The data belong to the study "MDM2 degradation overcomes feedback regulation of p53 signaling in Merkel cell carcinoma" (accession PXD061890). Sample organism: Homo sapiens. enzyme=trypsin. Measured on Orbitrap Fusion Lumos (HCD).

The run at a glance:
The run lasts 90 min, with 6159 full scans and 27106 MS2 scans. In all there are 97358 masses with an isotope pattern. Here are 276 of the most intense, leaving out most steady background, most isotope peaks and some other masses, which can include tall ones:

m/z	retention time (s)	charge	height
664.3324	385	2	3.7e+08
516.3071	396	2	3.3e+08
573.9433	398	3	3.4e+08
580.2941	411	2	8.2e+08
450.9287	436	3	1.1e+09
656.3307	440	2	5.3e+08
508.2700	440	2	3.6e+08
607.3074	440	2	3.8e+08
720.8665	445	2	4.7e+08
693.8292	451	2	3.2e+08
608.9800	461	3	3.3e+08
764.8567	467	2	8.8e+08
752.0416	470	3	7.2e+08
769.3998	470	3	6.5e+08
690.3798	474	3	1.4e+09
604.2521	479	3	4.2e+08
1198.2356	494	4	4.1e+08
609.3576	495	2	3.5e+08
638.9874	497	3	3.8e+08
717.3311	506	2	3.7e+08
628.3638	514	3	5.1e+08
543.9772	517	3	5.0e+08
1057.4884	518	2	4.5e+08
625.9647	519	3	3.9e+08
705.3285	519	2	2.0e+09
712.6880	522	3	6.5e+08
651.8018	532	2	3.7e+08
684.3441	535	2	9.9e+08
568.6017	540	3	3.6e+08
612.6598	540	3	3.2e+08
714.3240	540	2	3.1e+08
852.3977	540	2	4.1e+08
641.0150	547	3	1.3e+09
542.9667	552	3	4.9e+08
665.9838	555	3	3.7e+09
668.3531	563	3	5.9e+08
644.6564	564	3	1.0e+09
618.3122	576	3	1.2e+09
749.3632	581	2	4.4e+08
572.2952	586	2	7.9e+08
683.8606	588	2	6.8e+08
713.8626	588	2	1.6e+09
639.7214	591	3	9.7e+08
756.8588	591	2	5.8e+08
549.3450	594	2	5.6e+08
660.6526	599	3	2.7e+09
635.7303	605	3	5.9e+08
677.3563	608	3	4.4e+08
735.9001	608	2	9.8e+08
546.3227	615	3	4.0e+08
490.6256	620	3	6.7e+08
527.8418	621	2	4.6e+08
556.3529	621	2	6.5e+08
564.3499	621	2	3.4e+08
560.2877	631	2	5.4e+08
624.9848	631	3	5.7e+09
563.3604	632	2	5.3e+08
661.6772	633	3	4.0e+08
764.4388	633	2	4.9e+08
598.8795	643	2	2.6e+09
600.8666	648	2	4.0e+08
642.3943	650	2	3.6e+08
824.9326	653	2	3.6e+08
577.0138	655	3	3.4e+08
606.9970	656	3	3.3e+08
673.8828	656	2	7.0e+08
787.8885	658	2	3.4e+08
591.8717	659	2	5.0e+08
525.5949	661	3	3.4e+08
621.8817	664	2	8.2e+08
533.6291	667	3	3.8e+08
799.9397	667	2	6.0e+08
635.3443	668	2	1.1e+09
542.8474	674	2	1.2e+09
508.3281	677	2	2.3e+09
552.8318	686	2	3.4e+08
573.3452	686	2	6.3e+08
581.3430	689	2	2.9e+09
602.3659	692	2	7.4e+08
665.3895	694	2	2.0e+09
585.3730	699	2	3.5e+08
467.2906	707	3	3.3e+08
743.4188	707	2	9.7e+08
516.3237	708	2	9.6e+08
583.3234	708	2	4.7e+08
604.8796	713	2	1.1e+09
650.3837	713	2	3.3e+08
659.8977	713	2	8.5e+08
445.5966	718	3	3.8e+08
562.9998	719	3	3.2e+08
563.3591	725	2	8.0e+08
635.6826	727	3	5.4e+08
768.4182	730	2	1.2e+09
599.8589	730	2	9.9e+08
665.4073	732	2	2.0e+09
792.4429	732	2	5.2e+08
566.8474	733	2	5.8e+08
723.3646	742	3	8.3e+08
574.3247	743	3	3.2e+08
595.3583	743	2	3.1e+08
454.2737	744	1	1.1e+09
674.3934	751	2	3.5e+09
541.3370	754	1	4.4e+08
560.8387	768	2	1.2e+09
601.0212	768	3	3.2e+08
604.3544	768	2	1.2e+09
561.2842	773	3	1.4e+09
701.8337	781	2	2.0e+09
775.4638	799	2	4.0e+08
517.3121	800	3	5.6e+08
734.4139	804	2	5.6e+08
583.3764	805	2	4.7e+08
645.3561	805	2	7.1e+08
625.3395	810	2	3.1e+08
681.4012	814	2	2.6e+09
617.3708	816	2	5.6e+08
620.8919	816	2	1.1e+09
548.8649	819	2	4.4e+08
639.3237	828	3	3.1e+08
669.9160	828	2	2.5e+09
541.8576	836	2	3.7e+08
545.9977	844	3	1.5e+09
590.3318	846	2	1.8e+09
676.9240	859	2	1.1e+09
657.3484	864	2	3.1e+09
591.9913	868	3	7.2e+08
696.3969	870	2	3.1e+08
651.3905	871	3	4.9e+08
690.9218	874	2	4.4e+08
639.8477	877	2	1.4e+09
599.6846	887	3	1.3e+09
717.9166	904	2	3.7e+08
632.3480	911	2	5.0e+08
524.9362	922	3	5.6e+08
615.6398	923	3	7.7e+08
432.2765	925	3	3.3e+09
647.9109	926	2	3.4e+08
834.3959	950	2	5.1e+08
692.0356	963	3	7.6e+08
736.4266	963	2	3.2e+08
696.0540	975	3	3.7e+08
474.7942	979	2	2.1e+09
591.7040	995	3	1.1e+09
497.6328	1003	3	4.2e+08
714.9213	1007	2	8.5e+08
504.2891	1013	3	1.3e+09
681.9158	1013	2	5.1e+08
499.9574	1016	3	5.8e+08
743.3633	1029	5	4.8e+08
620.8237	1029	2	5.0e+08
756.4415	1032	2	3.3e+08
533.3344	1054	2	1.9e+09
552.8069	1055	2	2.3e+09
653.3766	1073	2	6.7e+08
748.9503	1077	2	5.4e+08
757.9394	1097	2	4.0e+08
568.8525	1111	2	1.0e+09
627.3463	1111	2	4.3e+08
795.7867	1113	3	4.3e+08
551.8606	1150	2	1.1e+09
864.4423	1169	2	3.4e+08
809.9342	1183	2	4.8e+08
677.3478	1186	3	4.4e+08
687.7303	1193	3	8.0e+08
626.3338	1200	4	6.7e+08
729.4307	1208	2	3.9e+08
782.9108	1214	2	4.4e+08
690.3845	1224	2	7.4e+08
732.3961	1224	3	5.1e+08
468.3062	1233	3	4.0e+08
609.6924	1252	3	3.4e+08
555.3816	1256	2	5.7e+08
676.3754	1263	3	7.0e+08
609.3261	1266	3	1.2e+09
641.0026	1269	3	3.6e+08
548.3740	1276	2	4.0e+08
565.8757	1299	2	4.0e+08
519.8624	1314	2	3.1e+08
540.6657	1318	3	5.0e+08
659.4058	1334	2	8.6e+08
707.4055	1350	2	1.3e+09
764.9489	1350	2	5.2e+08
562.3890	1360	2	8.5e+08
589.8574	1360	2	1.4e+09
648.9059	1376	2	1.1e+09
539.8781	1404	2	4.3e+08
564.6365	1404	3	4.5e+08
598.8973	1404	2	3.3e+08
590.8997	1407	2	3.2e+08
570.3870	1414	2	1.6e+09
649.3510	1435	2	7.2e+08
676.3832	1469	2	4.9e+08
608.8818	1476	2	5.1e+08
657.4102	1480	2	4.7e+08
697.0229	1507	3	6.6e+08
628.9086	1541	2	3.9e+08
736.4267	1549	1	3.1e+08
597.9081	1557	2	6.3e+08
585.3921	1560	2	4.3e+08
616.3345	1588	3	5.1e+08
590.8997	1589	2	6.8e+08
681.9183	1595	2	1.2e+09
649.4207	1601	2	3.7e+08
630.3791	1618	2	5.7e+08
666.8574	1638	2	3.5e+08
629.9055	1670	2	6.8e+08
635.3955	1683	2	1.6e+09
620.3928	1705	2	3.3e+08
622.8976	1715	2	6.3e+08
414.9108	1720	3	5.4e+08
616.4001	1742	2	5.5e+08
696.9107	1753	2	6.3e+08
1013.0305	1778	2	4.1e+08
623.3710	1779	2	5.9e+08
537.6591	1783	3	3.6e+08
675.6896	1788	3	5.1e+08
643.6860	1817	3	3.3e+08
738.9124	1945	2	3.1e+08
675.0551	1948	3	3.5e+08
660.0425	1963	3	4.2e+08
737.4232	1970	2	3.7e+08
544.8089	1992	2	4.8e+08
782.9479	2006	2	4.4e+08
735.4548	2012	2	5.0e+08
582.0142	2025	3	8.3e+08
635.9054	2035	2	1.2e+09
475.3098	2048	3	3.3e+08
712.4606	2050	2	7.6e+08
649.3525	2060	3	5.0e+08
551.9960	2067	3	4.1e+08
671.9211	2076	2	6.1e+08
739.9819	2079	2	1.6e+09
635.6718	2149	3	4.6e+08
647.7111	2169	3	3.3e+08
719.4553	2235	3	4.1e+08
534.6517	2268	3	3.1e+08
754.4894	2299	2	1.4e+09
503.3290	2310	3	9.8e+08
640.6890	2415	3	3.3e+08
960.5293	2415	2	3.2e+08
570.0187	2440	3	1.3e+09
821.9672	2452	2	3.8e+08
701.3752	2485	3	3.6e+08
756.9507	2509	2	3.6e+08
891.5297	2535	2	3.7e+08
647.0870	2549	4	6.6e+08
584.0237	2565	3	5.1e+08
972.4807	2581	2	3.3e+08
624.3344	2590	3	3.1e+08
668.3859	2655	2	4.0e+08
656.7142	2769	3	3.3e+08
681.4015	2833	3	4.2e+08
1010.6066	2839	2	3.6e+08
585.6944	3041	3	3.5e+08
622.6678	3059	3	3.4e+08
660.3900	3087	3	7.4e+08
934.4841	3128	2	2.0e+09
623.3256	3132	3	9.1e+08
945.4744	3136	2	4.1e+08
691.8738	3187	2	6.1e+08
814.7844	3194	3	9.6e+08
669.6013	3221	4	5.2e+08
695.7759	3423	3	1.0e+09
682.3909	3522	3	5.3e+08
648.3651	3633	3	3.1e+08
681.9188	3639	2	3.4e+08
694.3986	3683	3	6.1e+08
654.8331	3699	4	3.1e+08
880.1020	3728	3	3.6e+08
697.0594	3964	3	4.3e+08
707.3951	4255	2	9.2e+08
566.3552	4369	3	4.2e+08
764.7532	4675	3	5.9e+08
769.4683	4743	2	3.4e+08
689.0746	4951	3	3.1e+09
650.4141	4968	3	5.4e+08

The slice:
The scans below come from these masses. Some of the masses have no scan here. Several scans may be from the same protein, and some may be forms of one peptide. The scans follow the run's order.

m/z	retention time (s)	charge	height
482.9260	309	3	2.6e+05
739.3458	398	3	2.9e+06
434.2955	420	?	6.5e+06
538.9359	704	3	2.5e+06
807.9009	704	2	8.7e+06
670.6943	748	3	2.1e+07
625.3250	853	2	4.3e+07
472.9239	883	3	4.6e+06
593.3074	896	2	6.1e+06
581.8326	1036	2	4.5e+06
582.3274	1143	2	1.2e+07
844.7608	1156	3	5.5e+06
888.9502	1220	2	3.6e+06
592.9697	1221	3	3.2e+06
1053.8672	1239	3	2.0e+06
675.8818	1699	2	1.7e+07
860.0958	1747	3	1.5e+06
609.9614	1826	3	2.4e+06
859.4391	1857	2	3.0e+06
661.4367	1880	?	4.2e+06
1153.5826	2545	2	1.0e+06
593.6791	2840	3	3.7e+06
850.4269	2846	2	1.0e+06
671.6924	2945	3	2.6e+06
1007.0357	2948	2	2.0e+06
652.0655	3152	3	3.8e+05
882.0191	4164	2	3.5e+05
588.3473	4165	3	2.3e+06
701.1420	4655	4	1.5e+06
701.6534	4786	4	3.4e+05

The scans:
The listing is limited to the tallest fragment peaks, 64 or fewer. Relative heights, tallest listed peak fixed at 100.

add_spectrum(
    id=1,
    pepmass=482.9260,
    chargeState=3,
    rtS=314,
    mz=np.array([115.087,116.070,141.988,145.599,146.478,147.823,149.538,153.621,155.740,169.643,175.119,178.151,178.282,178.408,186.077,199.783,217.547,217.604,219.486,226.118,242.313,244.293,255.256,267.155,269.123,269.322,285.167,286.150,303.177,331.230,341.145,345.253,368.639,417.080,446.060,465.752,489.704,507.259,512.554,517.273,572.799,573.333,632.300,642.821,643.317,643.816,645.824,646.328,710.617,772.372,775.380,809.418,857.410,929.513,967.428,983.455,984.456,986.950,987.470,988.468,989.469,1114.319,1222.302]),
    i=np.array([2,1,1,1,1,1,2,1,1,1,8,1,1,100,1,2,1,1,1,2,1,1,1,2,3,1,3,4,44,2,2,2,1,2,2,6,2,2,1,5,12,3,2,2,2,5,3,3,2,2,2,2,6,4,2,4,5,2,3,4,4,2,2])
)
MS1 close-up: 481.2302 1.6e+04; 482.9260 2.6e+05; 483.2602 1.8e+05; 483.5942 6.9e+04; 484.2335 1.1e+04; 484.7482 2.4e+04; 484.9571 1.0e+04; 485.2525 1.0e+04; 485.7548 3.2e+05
Peak assignments:
175.119	y1
303.177	y2
517.273	y4
632.300	y5
857.410	y7
507.259	y8^2
465.752	b5^2
572.799	b7^2
285.167	y2-H2O
286.150	y2-NH3
573.333	b2-NH3
341.145	int(PQD)
Suggested sequence: [+304.2071]-ERPQDVDQR - highly likely, 90%

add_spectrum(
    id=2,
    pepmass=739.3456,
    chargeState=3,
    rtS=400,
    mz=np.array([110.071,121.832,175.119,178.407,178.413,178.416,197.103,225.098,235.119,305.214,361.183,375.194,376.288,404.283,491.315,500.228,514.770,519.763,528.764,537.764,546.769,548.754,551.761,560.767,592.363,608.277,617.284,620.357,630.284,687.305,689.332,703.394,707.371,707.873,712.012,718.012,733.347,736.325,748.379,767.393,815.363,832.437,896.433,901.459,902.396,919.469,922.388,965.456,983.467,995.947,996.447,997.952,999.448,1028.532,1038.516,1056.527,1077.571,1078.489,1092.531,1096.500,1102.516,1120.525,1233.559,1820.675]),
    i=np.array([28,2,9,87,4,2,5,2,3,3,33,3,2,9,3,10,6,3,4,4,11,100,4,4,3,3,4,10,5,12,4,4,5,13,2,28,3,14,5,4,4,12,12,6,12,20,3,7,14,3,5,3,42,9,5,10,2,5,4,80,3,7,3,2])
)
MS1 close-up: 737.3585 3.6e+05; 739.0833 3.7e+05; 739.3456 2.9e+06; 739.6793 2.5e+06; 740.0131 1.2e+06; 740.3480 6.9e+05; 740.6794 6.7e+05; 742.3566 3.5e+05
Peak assignments:
175.119	y1
361.183	y3
630.284	y6
687.305	y7
815.363	y8
902.396	y9
999.448	y10
500.228	y10^2
1096.500	y11
548.754	y11^2
1233.559	y12
617.284	y12^2
404.283	b1
491.315	b2
620.357	b3
767.393	b4
896.433	b5
983.467	b6
1120.525	b7
560.767	b7^2
1078.489	y11-H2O
608.277	y12-H2O^2
703.394	b4-CH4SO
832.437	b5-CH4SO
919.469	b6-CH4SO
965.456	b6-H2O
1056.527	b7-CH4SO
1102.516	b7-H2O
551.761	b7-H2O^2
376.288	a1
592.363	a3
1092.531	a7
718.012	parent-CH4SO^3
733.347	parent-H2O^3
197.103	int(SH-CO)
225.098	int(SH)
235.119	int(HP)
110.071	Imm-H
305.214	tag ion
Suggested sequence: [+304.2071]-VSEM[+15.9949]ESHPPSQGPGDGER - almost certain, 99%

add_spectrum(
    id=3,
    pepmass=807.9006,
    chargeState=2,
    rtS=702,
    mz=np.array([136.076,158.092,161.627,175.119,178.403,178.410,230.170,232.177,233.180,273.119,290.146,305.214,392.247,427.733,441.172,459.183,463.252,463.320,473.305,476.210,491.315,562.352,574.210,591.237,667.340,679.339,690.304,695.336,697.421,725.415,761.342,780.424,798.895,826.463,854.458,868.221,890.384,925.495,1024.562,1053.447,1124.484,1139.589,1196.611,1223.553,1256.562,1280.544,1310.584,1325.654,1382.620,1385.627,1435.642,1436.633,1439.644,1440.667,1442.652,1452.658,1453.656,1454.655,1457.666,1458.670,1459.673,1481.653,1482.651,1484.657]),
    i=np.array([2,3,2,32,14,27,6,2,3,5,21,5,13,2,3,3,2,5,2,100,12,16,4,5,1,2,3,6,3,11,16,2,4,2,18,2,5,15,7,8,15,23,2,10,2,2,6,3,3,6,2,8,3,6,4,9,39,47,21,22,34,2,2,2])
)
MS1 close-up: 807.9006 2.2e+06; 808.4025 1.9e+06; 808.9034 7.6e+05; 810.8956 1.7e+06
Peak assignments:
175.119	y1
290.146	y2
476.210	y4
591.237	y5
690.304	y6
761.342	y7
890.384	y8
1053.447	y9
1124.484	y10
1223.553	y11
392.247	b1
491.315	b2
562.352	b3
725.415	b4
854.458	b5
925.495	b6
1024.562	b7
1139.589	b8
1196.611	b9
1325.654	b10
1440.667	b11
158.092	y1-NH3
273.119	y2-NH3
459.183	y4-NH3
574.210	y5-NH3
473.305	b2-H2O
463.320	a2
697.421	a4
826.463	a5
798.895	parent-H2O^2
136.076	Imm-Y
305.214	tag ion
Suggested sequence: [+304.2071]-SVAYEAVDGEDR - almost certain, 99%

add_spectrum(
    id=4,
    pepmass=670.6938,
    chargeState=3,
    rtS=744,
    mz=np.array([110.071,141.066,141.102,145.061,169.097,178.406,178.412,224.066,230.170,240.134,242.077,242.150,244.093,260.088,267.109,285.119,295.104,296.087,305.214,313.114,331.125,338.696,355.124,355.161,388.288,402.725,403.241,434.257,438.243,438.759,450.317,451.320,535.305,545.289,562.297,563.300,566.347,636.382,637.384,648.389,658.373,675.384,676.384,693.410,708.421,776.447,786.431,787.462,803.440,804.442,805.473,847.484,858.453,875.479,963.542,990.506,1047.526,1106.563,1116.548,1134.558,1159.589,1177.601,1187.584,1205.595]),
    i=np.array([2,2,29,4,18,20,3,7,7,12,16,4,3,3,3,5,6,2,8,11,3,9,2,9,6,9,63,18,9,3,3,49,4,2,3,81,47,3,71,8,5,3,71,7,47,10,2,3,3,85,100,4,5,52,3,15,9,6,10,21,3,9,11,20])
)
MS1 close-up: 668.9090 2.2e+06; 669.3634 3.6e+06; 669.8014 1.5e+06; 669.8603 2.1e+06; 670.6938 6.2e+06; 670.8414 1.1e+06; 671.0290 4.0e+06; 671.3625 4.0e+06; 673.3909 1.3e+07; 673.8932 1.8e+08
Peak assignments:
451.320	y1
566.347	y2
637.384	y3
708.421	y4
805.473	y5
403.241	y5^2
438.759	y6^2
963.542	y7
434.257	b1
563.300	b2
676.384	b3
804.442	b4
875.479	b5
990.506	b6
1047.526	b7
1134.558	b8
1205.595	b9
787.462	y5-H2O
545.289	b2-H2O
658.373	b3-H2O
786.431	b4-H2O
858.453	b5-NH3
1116.548	b8-H2O
1187.584	b9-H2O
535.305	a2
648.389	a3
776.447	a4
847.484	a5
1106.563	a8
1177.601	a9
141.102	int(AP-CO)
145.061	int(GS)
169.097	int(AP)
240.134	int(APA)
242.077	int(N[+0.9840]GS-H2O)
242.150	int(LQ)
244.093	int(AN[+0.9840]G)
260.088	int(N[+0.9840]GS)
331.125	int(AN[+0.9840]GS)
355.161	int(PAAD)
305.214	tag ion
Suggested sequence: [+304.2071]-EELQAN[+0.9840]GSAPAADK[+304.2071] - almost certain, 99%

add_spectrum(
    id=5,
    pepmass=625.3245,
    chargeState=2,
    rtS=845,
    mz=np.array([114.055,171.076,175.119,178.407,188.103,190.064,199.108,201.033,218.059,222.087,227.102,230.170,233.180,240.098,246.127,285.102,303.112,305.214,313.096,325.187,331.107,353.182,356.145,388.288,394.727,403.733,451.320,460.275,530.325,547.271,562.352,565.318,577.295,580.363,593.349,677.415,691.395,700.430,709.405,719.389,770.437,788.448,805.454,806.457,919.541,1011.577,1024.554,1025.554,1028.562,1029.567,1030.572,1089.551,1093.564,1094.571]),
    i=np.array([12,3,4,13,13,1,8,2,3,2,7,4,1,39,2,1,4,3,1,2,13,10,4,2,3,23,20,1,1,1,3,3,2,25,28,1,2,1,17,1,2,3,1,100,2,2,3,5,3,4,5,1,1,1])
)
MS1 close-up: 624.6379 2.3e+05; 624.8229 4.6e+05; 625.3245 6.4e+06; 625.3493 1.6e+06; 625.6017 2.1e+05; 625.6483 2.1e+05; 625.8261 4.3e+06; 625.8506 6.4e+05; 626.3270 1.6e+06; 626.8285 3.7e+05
Peak assignments:
451.320	y1
580.363	y2
709.405	y3
806.457	y4
403.733	y4^2
919.541	y5
460.275	y5^2
114.055	b1
171.076	b2
331.107	b3
562.352	y2-H2O
691.395	y3-H2O
788.448	y4-H2O
394.727	y4-H2O^2
313.096	b3-H2O
303.112	a3
190.064	int(GC[+57.0215]-CO)
199.108	int(PE-CO)
218.059	int(GC[+57.0215])
227.102	int(PE)
356.145	int(PEE)
305.214	tag ion
Suggested sequence: [+42.0106]-AGC[+57.0215]IPEEK[+304.2071] - almost certain, 99%

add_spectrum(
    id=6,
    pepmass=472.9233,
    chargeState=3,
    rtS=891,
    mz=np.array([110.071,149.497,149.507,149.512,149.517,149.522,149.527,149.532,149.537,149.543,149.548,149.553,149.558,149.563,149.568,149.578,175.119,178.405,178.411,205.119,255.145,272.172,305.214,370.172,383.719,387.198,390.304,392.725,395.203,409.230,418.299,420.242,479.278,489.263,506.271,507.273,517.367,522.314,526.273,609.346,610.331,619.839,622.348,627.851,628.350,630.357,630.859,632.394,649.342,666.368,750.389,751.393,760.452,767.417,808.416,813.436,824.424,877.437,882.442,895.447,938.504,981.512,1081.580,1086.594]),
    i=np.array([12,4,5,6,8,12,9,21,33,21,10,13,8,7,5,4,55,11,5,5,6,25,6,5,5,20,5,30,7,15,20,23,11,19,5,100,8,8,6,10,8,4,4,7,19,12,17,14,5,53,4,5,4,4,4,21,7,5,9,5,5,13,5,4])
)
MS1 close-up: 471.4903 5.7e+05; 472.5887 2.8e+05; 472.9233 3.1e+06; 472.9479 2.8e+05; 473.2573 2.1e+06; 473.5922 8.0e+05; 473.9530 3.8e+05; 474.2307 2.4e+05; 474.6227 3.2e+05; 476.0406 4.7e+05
Peak assignments:
175.119	y1
272.172	y2
409.230	y3
205.119	y3^2
522.314	y4
609.346	y5
666.368	y6
813.436	y7
420.242	b1
507.273	b2
751.393	b4
808.416	b5
895.447	b6
255.145	y2-NH3
649.342	y6-NH3
489.263	b2-H2O
877.437	b6-H2O
479.278	a2
395.203	int(GSIH)
110.071	Imm-H
305.214	tag ion
Suggested sequence: [+304.2071]-DSPFGSIHPR - almost certain, 99%

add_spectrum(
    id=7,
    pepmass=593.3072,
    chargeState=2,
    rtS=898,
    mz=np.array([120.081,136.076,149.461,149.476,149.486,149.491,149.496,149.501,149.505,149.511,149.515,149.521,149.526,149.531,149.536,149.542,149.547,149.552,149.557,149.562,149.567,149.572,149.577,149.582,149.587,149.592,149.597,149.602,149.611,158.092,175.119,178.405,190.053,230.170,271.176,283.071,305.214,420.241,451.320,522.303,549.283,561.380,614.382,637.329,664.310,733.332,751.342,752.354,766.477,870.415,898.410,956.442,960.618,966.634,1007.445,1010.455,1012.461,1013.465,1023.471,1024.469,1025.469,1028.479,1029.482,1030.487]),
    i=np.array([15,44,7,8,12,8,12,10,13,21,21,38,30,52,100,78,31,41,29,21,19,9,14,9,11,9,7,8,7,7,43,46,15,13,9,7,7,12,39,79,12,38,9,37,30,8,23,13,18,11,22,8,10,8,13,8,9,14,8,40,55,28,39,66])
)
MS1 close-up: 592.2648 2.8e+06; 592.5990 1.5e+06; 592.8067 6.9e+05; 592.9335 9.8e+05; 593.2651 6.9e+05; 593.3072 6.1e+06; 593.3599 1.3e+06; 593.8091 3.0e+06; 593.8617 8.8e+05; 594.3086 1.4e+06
Peak assignments:
175.119	y1
522.303	y4
637.329	y5
752.354	y6
549.283	b2
664.310	b3
751.342	b4
898.410	b5
158.092	y1-NH3
271.176	y2-NH3
733.332	b4-H2O
870.415	a5
120.081	Imm-F
305.214	tag ion
Suggested sequence: [+304.2071]-EDDSFLR - almost certain, 99%

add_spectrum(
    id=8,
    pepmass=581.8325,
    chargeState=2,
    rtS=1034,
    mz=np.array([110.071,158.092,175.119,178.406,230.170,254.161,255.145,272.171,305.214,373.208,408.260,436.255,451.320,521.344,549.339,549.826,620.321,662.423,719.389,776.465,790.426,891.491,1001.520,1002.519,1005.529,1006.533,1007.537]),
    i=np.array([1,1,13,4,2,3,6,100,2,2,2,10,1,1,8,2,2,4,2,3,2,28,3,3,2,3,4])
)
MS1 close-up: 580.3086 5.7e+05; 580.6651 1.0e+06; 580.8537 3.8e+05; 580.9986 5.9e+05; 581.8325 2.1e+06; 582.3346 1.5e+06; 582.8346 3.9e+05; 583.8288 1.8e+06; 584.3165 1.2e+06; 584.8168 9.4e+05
Peak assignments:
175.119	y1
272.171	y2
436.255	b1
549.339	b2
662.423	b3
776.465	b4
891.491	b5
158.092	y1-NH3
254.161	y2-H2O
255.145	y2-NH3
408.260	a1
521.344	a2
305.214	tag ion
Suggested sequence: [+304.2071]-MIINDPR - almost certain, 98%

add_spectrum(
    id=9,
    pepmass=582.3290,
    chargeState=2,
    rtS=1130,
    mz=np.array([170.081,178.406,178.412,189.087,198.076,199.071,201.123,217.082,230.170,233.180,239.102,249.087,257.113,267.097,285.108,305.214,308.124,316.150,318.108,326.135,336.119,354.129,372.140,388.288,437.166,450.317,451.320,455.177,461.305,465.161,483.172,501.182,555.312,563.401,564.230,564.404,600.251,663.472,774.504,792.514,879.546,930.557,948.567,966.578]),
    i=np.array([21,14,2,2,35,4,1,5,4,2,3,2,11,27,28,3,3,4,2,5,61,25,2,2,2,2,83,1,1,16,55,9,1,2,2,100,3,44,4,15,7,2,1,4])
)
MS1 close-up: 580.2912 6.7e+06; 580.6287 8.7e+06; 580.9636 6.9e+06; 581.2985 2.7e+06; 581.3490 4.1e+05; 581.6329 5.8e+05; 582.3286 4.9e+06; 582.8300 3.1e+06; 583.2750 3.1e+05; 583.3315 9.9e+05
Peak assignments: no ion series assigned
Suggested sequence: unassigned

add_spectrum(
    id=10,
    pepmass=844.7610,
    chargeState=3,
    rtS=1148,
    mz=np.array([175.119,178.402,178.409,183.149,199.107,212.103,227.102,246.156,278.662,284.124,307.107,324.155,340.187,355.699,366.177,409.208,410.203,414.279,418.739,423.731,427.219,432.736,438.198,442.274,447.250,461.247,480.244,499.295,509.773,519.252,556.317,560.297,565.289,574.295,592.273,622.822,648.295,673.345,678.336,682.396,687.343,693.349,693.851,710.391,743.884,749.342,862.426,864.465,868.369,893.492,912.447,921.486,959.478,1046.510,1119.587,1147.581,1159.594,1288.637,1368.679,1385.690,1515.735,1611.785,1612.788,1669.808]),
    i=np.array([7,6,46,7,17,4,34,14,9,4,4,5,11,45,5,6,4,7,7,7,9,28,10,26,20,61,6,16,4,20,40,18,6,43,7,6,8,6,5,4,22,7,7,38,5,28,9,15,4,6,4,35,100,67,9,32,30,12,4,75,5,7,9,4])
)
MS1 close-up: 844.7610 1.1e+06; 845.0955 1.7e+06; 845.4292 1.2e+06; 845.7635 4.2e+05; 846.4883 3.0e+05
Peak assignments:
175.119	y1
246.156	y2
519.252	y5
648.295	y6
749.342	y7
862.426	y8
959.478	y9
480.244	y9^2
1046.510	y10
1159.594	y11
1288.637	y12
1385.690	y13
693.349	y13^2
1611.785	y15
442.274	b1
499.295	b2
556.317	b3
278.662	b3^2
710.391	b5
355.699	b5^2
864.465	b7
432.736	b7^2
921.486	b8
461.247	b8^2
509.773	b9^2
1147.581	b10
574.295	b10^2
622.822	b11^2
687.343	b12^2
743.884	b13^2
423.731	b7-H2O^2
565.289	b10-H2O^2
678.336	b12-H2O^2
414.279	a1
682.396	a5
893.492	a8
1119.587	a10
199.107	int(PE-CO)
212.103	int(GGP)
227.102	int(PE)
284.124	int(GPE)
324.155	int(PEP)
340.187	int(PEL)
366.177	int(PGPGG)
427.219	int(PELS)
438.198	int(PGGPE)
693.851	y13^2 13C
1612.788	y15 13C
Suggested sequence: [+304.2071]-HGGPGPGGPEPELSPITEGSEAR - almost certain, 99%

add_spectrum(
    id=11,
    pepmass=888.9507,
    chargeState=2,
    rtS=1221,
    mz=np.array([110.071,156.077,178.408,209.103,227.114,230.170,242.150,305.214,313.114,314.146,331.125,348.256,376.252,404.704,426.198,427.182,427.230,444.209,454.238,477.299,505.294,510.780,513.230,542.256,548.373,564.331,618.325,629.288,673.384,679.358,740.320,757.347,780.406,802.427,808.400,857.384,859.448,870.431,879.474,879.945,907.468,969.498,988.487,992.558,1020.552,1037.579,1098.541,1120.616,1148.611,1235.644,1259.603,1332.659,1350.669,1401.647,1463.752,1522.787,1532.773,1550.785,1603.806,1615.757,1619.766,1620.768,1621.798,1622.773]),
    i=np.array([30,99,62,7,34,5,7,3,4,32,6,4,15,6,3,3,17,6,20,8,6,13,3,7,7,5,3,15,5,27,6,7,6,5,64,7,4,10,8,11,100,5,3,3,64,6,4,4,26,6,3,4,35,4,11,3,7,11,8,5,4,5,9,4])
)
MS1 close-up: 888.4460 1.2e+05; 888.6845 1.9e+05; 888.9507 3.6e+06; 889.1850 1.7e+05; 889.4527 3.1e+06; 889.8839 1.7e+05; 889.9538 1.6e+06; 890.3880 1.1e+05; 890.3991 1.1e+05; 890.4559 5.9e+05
Peak assignments:
156.077	y1
227.114	y2
314.146	y3
427.230	y4
542.256	y5
629.288	y6
757.347	y7
870.431	y8
969.498	y9
1098.541	y10
1401.647	y13
376.252	b1
477.299	b2
564.331	b3
679.358	b4
808.400	b5
907.468	b6
1020.552	b7
1148.611	b8
1235.644	b9
1350.669	b10
1463.752	b11
1550.785	b12
209.103	y2-H2O
740.320	y7-NH3
1332.659	b10-H2O
1532.773	b12-H2O
1603.806	b13-H2O
348.256	a1
780.406	a5
879.474	a6
992.558	a7
1120.616	a8
1522.787	a12
879.945	parent-H2O^2
242.150	int(LQ)
313.114	int(QSD-H2O)
331.125	int(QSD)
444.209	int(LQSD)
110.071	Imm-H
305.214	tag ion
Suggested sequence: [+304.2071]-ATSDEVLQSDLSAH - almost certain, 99%

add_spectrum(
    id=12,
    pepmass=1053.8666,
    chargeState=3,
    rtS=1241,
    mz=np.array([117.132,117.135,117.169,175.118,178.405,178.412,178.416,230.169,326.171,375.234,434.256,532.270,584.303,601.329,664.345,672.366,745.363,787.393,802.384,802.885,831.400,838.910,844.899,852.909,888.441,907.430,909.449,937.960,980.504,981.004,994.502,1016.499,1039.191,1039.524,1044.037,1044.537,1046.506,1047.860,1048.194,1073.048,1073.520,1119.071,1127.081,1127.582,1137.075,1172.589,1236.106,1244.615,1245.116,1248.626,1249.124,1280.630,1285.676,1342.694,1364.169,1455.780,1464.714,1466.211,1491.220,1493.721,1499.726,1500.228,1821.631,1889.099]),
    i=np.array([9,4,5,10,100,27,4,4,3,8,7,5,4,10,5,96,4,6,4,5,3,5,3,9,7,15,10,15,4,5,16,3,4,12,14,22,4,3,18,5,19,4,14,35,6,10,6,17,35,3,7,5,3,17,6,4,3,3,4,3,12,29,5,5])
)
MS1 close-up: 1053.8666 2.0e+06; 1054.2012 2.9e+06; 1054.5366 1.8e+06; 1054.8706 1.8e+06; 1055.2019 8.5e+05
Peak assignments:
175.118	y1
375.234	y3
601.329	y5
672.366	y6
787.393	y7
888.441	y8
1016.499	y9
1073.520	y10
1172.589	y11
1285.676	y12
1342.694	y13
1455.780	y14
1127.081	y21^2
1248.626	y23^2
434.256	b1
664.345	b3
907.430	b5
532.270	b6^2
745.363	b10^2
802.384	b11^2
852.909	b12^2
909.449	b13^2
937.960	b14^2
994.502	b15^2
1044.037	b16^2
1244.615	b20^2
584.303	y5-NH3
1046.506	b6-NH3
1236.106	b20-NH3^2
1047.860	parent-H2O^3
1048.194	parent-NH3^3
326.171	int(PEV)
802.885	b11^2 13C
1044.537	b16^2 13C
1127.582	y21^2 13C
1245.116	b20^2 13C
1249.124	y23^2 13C
Suggested sequence: [+304.2071]-ETEQDRPSQNNTIGLVGQTDAPEVTR - almost certain, 99%

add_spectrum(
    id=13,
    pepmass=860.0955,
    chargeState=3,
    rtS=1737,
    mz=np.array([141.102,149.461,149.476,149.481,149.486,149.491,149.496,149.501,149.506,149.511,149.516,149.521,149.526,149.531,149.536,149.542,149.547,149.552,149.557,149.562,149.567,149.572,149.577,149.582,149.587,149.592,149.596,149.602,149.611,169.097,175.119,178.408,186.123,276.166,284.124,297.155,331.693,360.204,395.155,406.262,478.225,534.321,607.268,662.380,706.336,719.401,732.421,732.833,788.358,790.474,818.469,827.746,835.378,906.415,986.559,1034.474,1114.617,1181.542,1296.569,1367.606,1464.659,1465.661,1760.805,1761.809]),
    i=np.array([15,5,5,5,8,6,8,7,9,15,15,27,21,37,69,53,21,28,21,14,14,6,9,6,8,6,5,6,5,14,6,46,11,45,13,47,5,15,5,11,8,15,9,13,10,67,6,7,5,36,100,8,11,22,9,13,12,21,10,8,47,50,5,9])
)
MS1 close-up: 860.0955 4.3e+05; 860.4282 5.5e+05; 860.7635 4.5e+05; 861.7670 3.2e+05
Peak assignments:
175.119	y1
276.166	y2
478.225	y4
607.268	y5
706.336	y6
835.378	y7
906.415	y8
1034.474	y9
1181.542	y10
1296.569	y11
1367.606	y12
1464.659	y13
732.833	y13^2
1760.805	y16
406.262	b1
534.321	b2
662.380	b3
719.401	b4
818.469	b5
986.559	b7
1114.617	b8
790.474	a5
284.124	int(PAD)
297.155	int(PAQ)
1465.661	y13 13C
1761.809	y16 13C
Suggested sequence: [+304.2071]-TQQGVPAQPADFQAEVESDTR - almost certain, 99%

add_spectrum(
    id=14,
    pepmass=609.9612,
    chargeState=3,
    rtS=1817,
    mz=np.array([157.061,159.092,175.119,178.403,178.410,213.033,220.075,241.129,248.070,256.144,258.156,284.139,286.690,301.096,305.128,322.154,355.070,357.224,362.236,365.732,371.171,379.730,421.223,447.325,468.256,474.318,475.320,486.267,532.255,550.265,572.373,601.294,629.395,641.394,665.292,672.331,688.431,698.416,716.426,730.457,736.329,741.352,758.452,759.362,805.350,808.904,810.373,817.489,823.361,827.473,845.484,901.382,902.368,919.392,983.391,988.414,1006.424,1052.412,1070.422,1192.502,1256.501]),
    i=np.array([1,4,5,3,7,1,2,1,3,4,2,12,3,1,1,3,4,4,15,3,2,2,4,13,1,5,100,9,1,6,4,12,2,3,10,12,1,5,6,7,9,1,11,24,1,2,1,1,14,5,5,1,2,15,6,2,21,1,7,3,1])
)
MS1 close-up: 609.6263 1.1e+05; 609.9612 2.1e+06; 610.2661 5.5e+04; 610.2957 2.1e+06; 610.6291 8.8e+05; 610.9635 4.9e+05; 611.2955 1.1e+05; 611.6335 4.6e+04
Peak assignments:
175.119	y1
322.154	y2
421.223	y3
550.265	y4
665.292	y5
736.329	y6
823.361	y7
983.391	y8
1070.422	y9
1256.501	y10
362.236	b1
475.320	b2
572.373	b3
758.452	b4
845.484	b5
258.156	y2-CH4SO
305.128	y2-NH3
357.224	y3-CH4SO
486.267	y4-CH4SO
532.255	y4-H2O
601.294	y5-CH4SO
672.331	y6-CH4SO
759.362	y7-CH4SO
805.350	y7-H2O
919.392	y8-CH4SO
1006.424	y9-CH4SO
1052.412	y9-H2O
1192.502	y10-CH4SO
827.473	b5-H2O
447.325	a2
730.457	a4
817.489	a5
220.075	int(SC[+57.0215]-CO)
248.070	int(SC[+57.0215])
256.144	int(PW-CO)
284.139	int(PW)
371.171	int(PWS)
159.092	Imm-W
Suggested sequence: [+304.2071]-GLPWSC[+57.0215]SADEVM[+15.9949]R - almost certain, 99%

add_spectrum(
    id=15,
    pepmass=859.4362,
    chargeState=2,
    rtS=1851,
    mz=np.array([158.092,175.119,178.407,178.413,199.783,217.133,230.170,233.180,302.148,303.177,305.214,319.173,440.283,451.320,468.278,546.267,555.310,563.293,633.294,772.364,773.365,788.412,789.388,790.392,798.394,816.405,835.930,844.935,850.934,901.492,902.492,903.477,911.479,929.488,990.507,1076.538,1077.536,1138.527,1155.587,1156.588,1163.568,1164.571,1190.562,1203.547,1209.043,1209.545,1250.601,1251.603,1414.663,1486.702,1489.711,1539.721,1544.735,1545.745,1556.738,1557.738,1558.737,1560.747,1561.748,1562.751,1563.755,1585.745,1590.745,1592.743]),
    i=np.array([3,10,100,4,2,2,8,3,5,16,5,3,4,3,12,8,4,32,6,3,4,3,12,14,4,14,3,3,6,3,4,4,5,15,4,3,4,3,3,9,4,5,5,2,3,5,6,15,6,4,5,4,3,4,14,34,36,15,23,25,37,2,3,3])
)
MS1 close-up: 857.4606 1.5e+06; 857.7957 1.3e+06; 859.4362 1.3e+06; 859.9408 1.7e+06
Peak assignments:
175.119	y1
319.173	y3
563.293	y5
789.388	y7
1076.538	y10
1163.568	y11
1250.601	y12
468.278	b1
555.310	b2
816.405	b5
929.488	b6
1155.587	b8
158.092	y1-NH3
302.148	y3-NH3
546.267	y5-NH3
772.364	y7-NH3
798.394	b5-H2O
911.479	b6-H2O
440.283	a1
788.412	a5
901.492	a6
850.934	parent-NH3^2
305.214	tag ion
902.492	a6 13C
1164.571	y11 13C
Suggested sequence: [+304.2071]-YSSSSIPEPFGSR - almost certain, 99%

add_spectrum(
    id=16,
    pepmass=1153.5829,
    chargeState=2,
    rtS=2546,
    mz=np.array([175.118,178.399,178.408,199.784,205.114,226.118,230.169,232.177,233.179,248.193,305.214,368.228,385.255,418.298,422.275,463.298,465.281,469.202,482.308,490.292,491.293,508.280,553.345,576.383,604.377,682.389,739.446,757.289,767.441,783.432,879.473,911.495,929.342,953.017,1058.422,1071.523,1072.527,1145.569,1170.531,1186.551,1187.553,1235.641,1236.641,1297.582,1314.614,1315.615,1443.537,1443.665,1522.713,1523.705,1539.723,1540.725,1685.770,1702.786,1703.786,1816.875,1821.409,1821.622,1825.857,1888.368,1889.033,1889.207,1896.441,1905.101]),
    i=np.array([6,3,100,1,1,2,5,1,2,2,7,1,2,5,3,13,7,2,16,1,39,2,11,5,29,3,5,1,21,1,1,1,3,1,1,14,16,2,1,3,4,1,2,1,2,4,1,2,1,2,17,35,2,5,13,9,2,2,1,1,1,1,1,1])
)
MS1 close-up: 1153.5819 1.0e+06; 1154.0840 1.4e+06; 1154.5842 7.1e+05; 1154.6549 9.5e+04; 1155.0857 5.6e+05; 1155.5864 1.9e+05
Peak assignments:
175.118	y1
385.255	y3
482.308	y4
553.345	y5
682.389	y6
783.432	y7
911.495	y8
1071.523	y9
1186.551	y10
1314.614	y11
1539.723	y13
1702.786	y14
491.293	b1
604.377	b2
767.441	b3
1235.641	b7
368.228	y3-NH3
465.281	y4-NH3
1297.582	y11-NH3
1685.770	y14-NH3
463.298	a1
576.383	a2
739.446	a3
226.118	int(PQ)
469.202	int(PQQD)
757.289	int(PQQDC[+57.0215]Q)
305.214	tag ion
1072.527	y9 13C
1236.641	b7 13C
Suggested sequence: [+304.2071]-WIYPQQDC[+57.0215]QTEAPPLR - almost certain, 99%

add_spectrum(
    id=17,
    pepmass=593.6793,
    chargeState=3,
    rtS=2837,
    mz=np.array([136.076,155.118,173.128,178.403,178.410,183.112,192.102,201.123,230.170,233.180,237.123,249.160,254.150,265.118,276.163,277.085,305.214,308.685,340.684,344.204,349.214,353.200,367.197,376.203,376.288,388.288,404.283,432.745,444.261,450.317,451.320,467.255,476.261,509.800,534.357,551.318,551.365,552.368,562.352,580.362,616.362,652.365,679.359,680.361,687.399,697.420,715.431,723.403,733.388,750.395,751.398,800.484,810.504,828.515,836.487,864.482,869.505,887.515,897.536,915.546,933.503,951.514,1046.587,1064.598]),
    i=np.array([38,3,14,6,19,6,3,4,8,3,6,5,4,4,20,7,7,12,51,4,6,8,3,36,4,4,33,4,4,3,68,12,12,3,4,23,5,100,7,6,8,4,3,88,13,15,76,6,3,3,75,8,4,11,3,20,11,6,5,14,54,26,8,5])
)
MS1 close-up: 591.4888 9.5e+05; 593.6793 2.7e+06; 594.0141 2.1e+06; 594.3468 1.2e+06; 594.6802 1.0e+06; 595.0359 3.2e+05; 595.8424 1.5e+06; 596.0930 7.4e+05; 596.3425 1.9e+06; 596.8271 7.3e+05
Peak assignments:
451.320	y1
552.368	y2
715.431	y3
828.515	y4
915.546	y5
404.283	b1
551.318	b2
680.361	b3
751.398	b4
864.482	b5
951.514	b6
1064.598	b7
534.357	y2-H2O
697.420	y3-H2O
349.214	y3-H2O^2
810.504	y4-H2O
897.536	y5-H2O
616.362	b3-CH4SO
687.399	b4-CH4SO
733.388	b4-H2O
800.484	b5-CH4SO
887.515	b6-CH4SO
933.503	b6-H2O
1046.587	b7-H2O
376.288	a1
652.365	a3
723.403	a4
836.487	a5
173.128	int(LS-CO)
183.112	int(LS-H2O)
201.123	int(LS)
237.123	int(YT-CO)
265.118	int(YT)
277.085	int(M[+15.9949]E)
136.076	Imm-Y
305.214	tag ion
Suggested sequence: [+304.2071]-VM[+15.9949]EALSLYTK[+304.2071] - almost certain, 99%

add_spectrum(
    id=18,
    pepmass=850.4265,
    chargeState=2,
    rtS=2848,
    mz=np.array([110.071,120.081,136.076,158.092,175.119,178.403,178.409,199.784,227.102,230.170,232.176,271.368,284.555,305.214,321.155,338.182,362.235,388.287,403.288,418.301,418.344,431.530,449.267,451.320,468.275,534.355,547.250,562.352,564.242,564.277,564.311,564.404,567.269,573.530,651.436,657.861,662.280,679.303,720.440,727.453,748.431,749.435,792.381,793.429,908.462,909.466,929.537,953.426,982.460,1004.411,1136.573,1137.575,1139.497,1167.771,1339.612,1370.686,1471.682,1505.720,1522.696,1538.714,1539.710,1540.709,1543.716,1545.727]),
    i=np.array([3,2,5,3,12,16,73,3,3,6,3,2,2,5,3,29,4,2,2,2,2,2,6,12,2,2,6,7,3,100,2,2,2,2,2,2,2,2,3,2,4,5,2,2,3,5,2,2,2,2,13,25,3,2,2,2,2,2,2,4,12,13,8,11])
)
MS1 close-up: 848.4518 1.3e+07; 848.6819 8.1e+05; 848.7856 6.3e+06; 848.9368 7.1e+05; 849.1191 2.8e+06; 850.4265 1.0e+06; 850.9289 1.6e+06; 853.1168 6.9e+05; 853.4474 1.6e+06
Peak assignments:
175.119	y1
338.182	y2
564.277	y4
679.303	y5
792.381	y6
362.235	b1
449.267	b2
562.352	b3
748.431	b4
908.462	b5
1136.573	b7
158.092	y1-NH3
321.155	y2-NH3
547.250	y4-NH3
662.280	y5-NH3
534.355	a3
720.440	a4
227.102	int(PE)
136.076	Imm-Y
305.214	tag ion
Suggested sequence: [+304.2071]-GSLWC[+57.0215]IDPEYR - almost certain, 99%

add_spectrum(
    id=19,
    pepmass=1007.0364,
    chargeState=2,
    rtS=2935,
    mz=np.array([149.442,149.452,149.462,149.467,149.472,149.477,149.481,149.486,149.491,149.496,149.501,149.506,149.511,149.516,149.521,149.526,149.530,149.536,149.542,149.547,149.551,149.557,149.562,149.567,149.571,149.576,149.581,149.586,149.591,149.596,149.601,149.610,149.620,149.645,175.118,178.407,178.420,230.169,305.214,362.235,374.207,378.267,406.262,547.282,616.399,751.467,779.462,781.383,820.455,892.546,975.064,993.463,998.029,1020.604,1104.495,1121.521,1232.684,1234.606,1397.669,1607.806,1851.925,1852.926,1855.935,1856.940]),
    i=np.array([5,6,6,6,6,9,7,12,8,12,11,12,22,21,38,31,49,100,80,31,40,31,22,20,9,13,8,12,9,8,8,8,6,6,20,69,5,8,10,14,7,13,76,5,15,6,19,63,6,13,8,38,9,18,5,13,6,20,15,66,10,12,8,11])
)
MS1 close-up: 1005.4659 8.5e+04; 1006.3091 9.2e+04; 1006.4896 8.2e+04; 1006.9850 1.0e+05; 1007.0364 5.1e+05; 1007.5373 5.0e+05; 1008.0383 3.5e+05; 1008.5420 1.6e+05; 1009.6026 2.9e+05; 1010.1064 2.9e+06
Peak assignments:
175.118	y1
547.282	y5
781.383	y7
993.463	y9
1121.521	y10
1234.606	y11
1397.669	y12
1607.806	y14
406.262	b1
616.399	b3
779.462	b4
892.546	b5
1020.604	b6
1232.684	b8
1104.495	y10-NH3
378.267	a1
751.467	a4
998.029	parent-H2O^2
374.207	int(PLY)
305.214	tag ion
Suggested sequence: [+304.2071]-TPLYLQPDAYGSLDR - almost certain, 99%

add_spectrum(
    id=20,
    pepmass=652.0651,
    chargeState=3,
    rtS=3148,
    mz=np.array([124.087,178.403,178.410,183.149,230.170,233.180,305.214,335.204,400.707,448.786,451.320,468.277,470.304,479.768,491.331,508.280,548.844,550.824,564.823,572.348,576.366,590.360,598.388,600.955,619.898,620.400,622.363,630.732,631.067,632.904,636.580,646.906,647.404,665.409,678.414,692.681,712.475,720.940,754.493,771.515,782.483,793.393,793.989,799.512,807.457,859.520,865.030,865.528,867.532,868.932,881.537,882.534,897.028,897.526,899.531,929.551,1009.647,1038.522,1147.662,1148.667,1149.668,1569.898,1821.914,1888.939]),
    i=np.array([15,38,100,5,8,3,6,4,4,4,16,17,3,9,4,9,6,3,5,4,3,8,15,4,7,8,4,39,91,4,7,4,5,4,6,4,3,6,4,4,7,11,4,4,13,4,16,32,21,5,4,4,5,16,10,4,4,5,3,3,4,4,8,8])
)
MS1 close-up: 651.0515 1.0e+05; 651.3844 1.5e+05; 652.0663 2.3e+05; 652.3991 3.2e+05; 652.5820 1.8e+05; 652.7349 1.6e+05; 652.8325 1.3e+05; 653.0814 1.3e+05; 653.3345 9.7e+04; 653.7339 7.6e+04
Peak assignments:
451.320	y1
598.388	y2
799.512	b4
448.786	b5^2
1009.647	b6
548.844	b7^2
622.363	b8^2
881.537	y5-CH4SO
572.348	b2-NH3
335.204	b3-NH3^2
782.483	b4-NH3
771.515	a4
630.732	parent-CH4SO^3
305.214	tag ion
Suggested sequence: [+304.2071]-QRPIPLSM[+15.9949]IFK[+304.2071] - highly likely, 90%

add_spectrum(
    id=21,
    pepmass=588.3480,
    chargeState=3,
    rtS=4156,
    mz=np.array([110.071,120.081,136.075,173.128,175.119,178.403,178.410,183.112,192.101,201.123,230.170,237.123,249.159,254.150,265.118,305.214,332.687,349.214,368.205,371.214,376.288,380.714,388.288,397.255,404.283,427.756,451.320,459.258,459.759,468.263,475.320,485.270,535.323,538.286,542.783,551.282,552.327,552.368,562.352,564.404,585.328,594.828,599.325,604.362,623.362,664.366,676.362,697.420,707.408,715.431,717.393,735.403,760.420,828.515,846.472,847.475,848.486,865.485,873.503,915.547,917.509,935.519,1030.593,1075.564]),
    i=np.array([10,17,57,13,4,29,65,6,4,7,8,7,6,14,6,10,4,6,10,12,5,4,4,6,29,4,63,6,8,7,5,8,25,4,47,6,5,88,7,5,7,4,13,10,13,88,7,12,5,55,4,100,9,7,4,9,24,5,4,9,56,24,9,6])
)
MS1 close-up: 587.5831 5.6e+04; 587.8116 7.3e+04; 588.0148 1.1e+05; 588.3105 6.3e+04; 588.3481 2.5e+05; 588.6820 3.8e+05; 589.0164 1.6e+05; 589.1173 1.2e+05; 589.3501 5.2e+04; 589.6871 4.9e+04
Against scan 17, the neutral mass is about 15.99 Da lighter. Recurring here: scan 17's b1, y1, y2, y3, y4 and y5. Moved by the same mass: that scan's b2 to 535.323, b3 to 664.366, b4 to 735.403, b5 to 848.486, b6 to 935.519.
Peak assignments:
451.320	y1
552.368	y2
715.431	y3
828.515	y4
915.547	y5
404.283	b1
535.323	b2
664.366	b3
735.403	b4
848.486	b5
935.519	b6
697.420	y3-H2O
349.214	y3-H2O^2
717.393	b4-H2O
917.509	b6-H2O
1030.593	b7-H2O
376.288	a1
707.408	a4
173.128	int(LS-CO)
183.112	int(LS-H2O)
201.123	int(LS)
237.123	int(YT-CO)
265.118	int(YT)
136.075	Imm-Y
305.214	tag ion
Suggested sequence: [+304.2071]-VMEALSLYTK[+304.2071] - almost certain, 99%

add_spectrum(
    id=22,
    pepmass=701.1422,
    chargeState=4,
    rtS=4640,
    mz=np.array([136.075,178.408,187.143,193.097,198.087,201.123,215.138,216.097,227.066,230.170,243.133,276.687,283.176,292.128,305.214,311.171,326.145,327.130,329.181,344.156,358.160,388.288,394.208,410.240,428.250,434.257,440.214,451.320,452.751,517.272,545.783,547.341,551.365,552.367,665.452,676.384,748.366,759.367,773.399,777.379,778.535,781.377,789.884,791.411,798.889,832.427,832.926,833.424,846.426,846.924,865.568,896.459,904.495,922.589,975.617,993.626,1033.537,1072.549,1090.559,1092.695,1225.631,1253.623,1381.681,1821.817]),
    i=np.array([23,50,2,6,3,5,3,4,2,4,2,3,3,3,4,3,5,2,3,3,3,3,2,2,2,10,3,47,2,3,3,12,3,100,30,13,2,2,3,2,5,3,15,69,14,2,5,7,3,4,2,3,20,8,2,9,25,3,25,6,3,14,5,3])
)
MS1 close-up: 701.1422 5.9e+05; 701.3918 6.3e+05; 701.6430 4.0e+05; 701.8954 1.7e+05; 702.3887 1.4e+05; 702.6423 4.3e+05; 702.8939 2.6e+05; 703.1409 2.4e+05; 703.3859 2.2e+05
Peak assignments:
451.320	y1
552.367	y2
276.687	y2^2
665.452	y3
778.535	y4
865.568	y5
922.589	y6
993.626	y7
1092.695	y8
434.257	b1
547.341	b2
676.384	b3
791.411	b4
904.495	b5
1033.537	b6
1090.559	b7
1253.623	b8
1381.681	b9
975.617	y7-H2O
773.399	b4-H2O
1072.549	b7-H2O
1225.631	a8
187.143	int(TI-CO)
198.087	int(NT-H2O)
201.123	int(SL)
215.138	int(TI)
216.097	int(NT)
243.133	int(LE)
292.128	int(YQ)
311.171	int(NTI-H2O)
326.145	int(QNT-H2O)
329.181	int(NTI)
344.156	int(QNT)
358.160	int(LED)
428.250	int(NTIV)
136.075	Imm-Y
305.214	tag ion
Suggested sequence: [+304.2071]-ELEDLEGYQNTIVAGSLITK[+304.2071] - almost certain, 99%

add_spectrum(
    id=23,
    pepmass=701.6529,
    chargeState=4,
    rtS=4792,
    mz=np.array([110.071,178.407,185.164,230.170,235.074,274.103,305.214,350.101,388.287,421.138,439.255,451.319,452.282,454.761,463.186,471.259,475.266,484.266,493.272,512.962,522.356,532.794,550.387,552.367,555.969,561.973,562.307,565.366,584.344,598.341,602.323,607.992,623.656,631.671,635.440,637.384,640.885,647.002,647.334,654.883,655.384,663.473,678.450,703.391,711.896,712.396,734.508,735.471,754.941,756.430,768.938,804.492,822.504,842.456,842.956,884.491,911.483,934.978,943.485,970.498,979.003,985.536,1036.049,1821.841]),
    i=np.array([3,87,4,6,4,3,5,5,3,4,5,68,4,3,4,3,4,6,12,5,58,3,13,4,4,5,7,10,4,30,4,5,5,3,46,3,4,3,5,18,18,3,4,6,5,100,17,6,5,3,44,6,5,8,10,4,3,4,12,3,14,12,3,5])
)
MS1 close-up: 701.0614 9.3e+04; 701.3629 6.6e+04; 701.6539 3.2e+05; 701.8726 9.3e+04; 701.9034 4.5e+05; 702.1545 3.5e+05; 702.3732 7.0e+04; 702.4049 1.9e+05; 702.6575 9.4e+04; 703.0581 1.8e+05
Peak assignments:
451.319	y1
522.356	y2
635.440	y3
734.508	y4
655.384	b3
756.430	b4
884.491	b5
985.536	b6
493.272	b6^2
598.341	b8^2
654.883	b9^2
712.396	b10^2
768.938	b11^2
842.456	b12^2
943.485	b14^2
979.003	b15^2
484.266	b6-H2O^2
532.794	b7-H2O^2
703.391	b10-H2O^2
934.978	b14-NH3^2
970.498	b15-NH3^2
235.074	int(M[+15.9949]S)
274.103	int(SDA)
350.101	int(M[+15.9949]SD)
421.138	int(M[+15.9949]SDA)
439.255	int(PLLD)
463.186	int(DLM[+15.9949]S)
110.071	Imm-H
305.214	tag ion
842.956	b12^2 13C
Suggested sequence: [+304.2071]-NVHTQTPLLDLM[+15.9949]SDALVLAK[+304.2071] - almost certain, 99%

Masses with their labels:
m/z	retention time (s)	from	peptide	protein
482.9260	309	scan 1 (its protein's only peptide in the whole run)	[+304.2071]-ERPQDVDQR	AKT1 (rests on one peptide)
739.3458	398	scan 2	[+304.2071]-VSEM[+15.9949]ESHPPSQGPGDGER	PRPF40A
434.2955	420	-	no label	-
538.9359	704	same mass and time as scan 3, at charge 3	[+304.2071]-SVAYEAVDGEDR	PTPRF
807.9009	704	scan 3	[+304.2071]-SVAYEAVDGEDR	PTPRF
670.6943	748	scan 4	[+304.2071]-EELQAN[+0.9840]GSAPAADK[+304.2071]	MARCKS
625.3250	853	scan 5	[+42.0106]-AGC[+57.0215]IPEEK[+304.2071]	PPM1E
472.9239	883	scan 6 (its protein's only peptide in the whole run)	[+304.2071]-DSPFGSIHPR	SIAE (rests on one peptide)
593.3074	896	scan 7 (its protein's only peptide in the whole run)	[+304.2071]-EDDSFLR	POLR1B (rests on one peptide)
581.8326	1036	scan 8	[+304.2071]-MIINDPR	PRPF40A
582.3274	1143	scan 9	no label	-
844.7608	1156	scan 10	[+304.2071]-HGGPGPGGPEPELSPITEGSEAR	PPP1R13L
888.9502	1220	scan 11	[+304.2071]-ATSDEVLQSDLSAH	PPM1E
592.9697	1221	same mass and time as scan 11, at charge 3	[+304.2071]-ATSDEVLQSDLSAH	PPM1E
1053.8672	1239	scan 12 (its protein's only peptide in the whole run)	[+304.2071]-ETEQDRPSQNNTIGLVGQTDAPEVTR	INTS2 (rests on one peptide)
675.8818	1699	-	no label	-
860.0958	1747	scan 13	[+304.2071]-TQQGVPAQPADFQAEVESDTR	PTPRF
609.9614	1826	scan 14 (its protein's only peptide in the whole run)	[+304.2071]-GLPWSC[+57.0215]SADEVM[+15.9949]R	HNRNPH2 (rests on one peptide)
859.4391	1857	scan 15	[+304.2071]-YSSSSIPEPFGSR	PPP1R13L
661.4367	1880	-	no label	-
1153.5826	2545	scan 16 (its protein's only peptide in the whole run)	[+304.2071]-WIYPQQDC[+57.0215]QTEAPPLR	BAG4 (rests on one peptide)
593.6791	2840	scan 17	[+304.2071]-VM[+15.9949]EALSLYTK[+304.2071]	STAM
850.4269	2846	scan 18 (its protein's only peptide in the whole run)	[+304.2071]-GSLWC[+57.0215]IDPEYR	FOXN3 (rests on one peptide)
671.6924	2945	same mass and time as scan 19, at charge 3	[+304.2071]-TPLYLQPDAYGSLDR	PPP1R13L
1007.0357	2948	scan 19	[+304.2071]-TPLYLQPDAYGSLDR	PPP1R13L
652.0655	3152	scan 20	[+304.2071]-QRPIPLSM[+15.9949]IFK[+304.2071]	PPP1R13L
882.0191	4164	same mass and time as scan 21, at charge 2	[+304.2071]-VMEALSLYTK[+304.2071]	STAM
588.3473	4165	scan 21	[+304.2071]-VMEALSLYTK[+304.2071]	STAM
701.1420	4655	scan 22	[+304.2071]-ELEDLEGYQNTIVAGSLITK[+304.2071]	PRPF40A
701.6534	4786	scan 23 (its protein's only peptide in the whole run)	[+304.2071]-NVHTQTPLLDLM[+15.9949]SDALVLAK[+304.2071]	NMT1 (rests on one peptide)

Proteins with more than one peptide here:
- Scans 2, 8 and 22: 3 peptides of Pre-mRNA-processing factor 40 homolog A (PRPF40A, O75400). These scans cover residues 14-31, 214-233 and 421-427 of its 957 residues.
- Scans 3 and 13: 2 peptides of Receptor-type tyrosine-protein phosphatase F (PTPRF, P10586). These scans cover residues 507-527 and 643-654 of its 1907 residues.
- Scans 5 and 11: 2 peptides of Protein phosphatase 1E (PPM1E, Q8WY54). These scans cover residues 2-9 and 168-181 of its 755 residues.
- Scans 10, 15, 19 and 20: 4 peptides of RelA-associated inhibitor (PPP1R13L, Q8WUF5). These scans cover residues 70-82, 123-137, 367-377 and 554-576 of its 828 residues.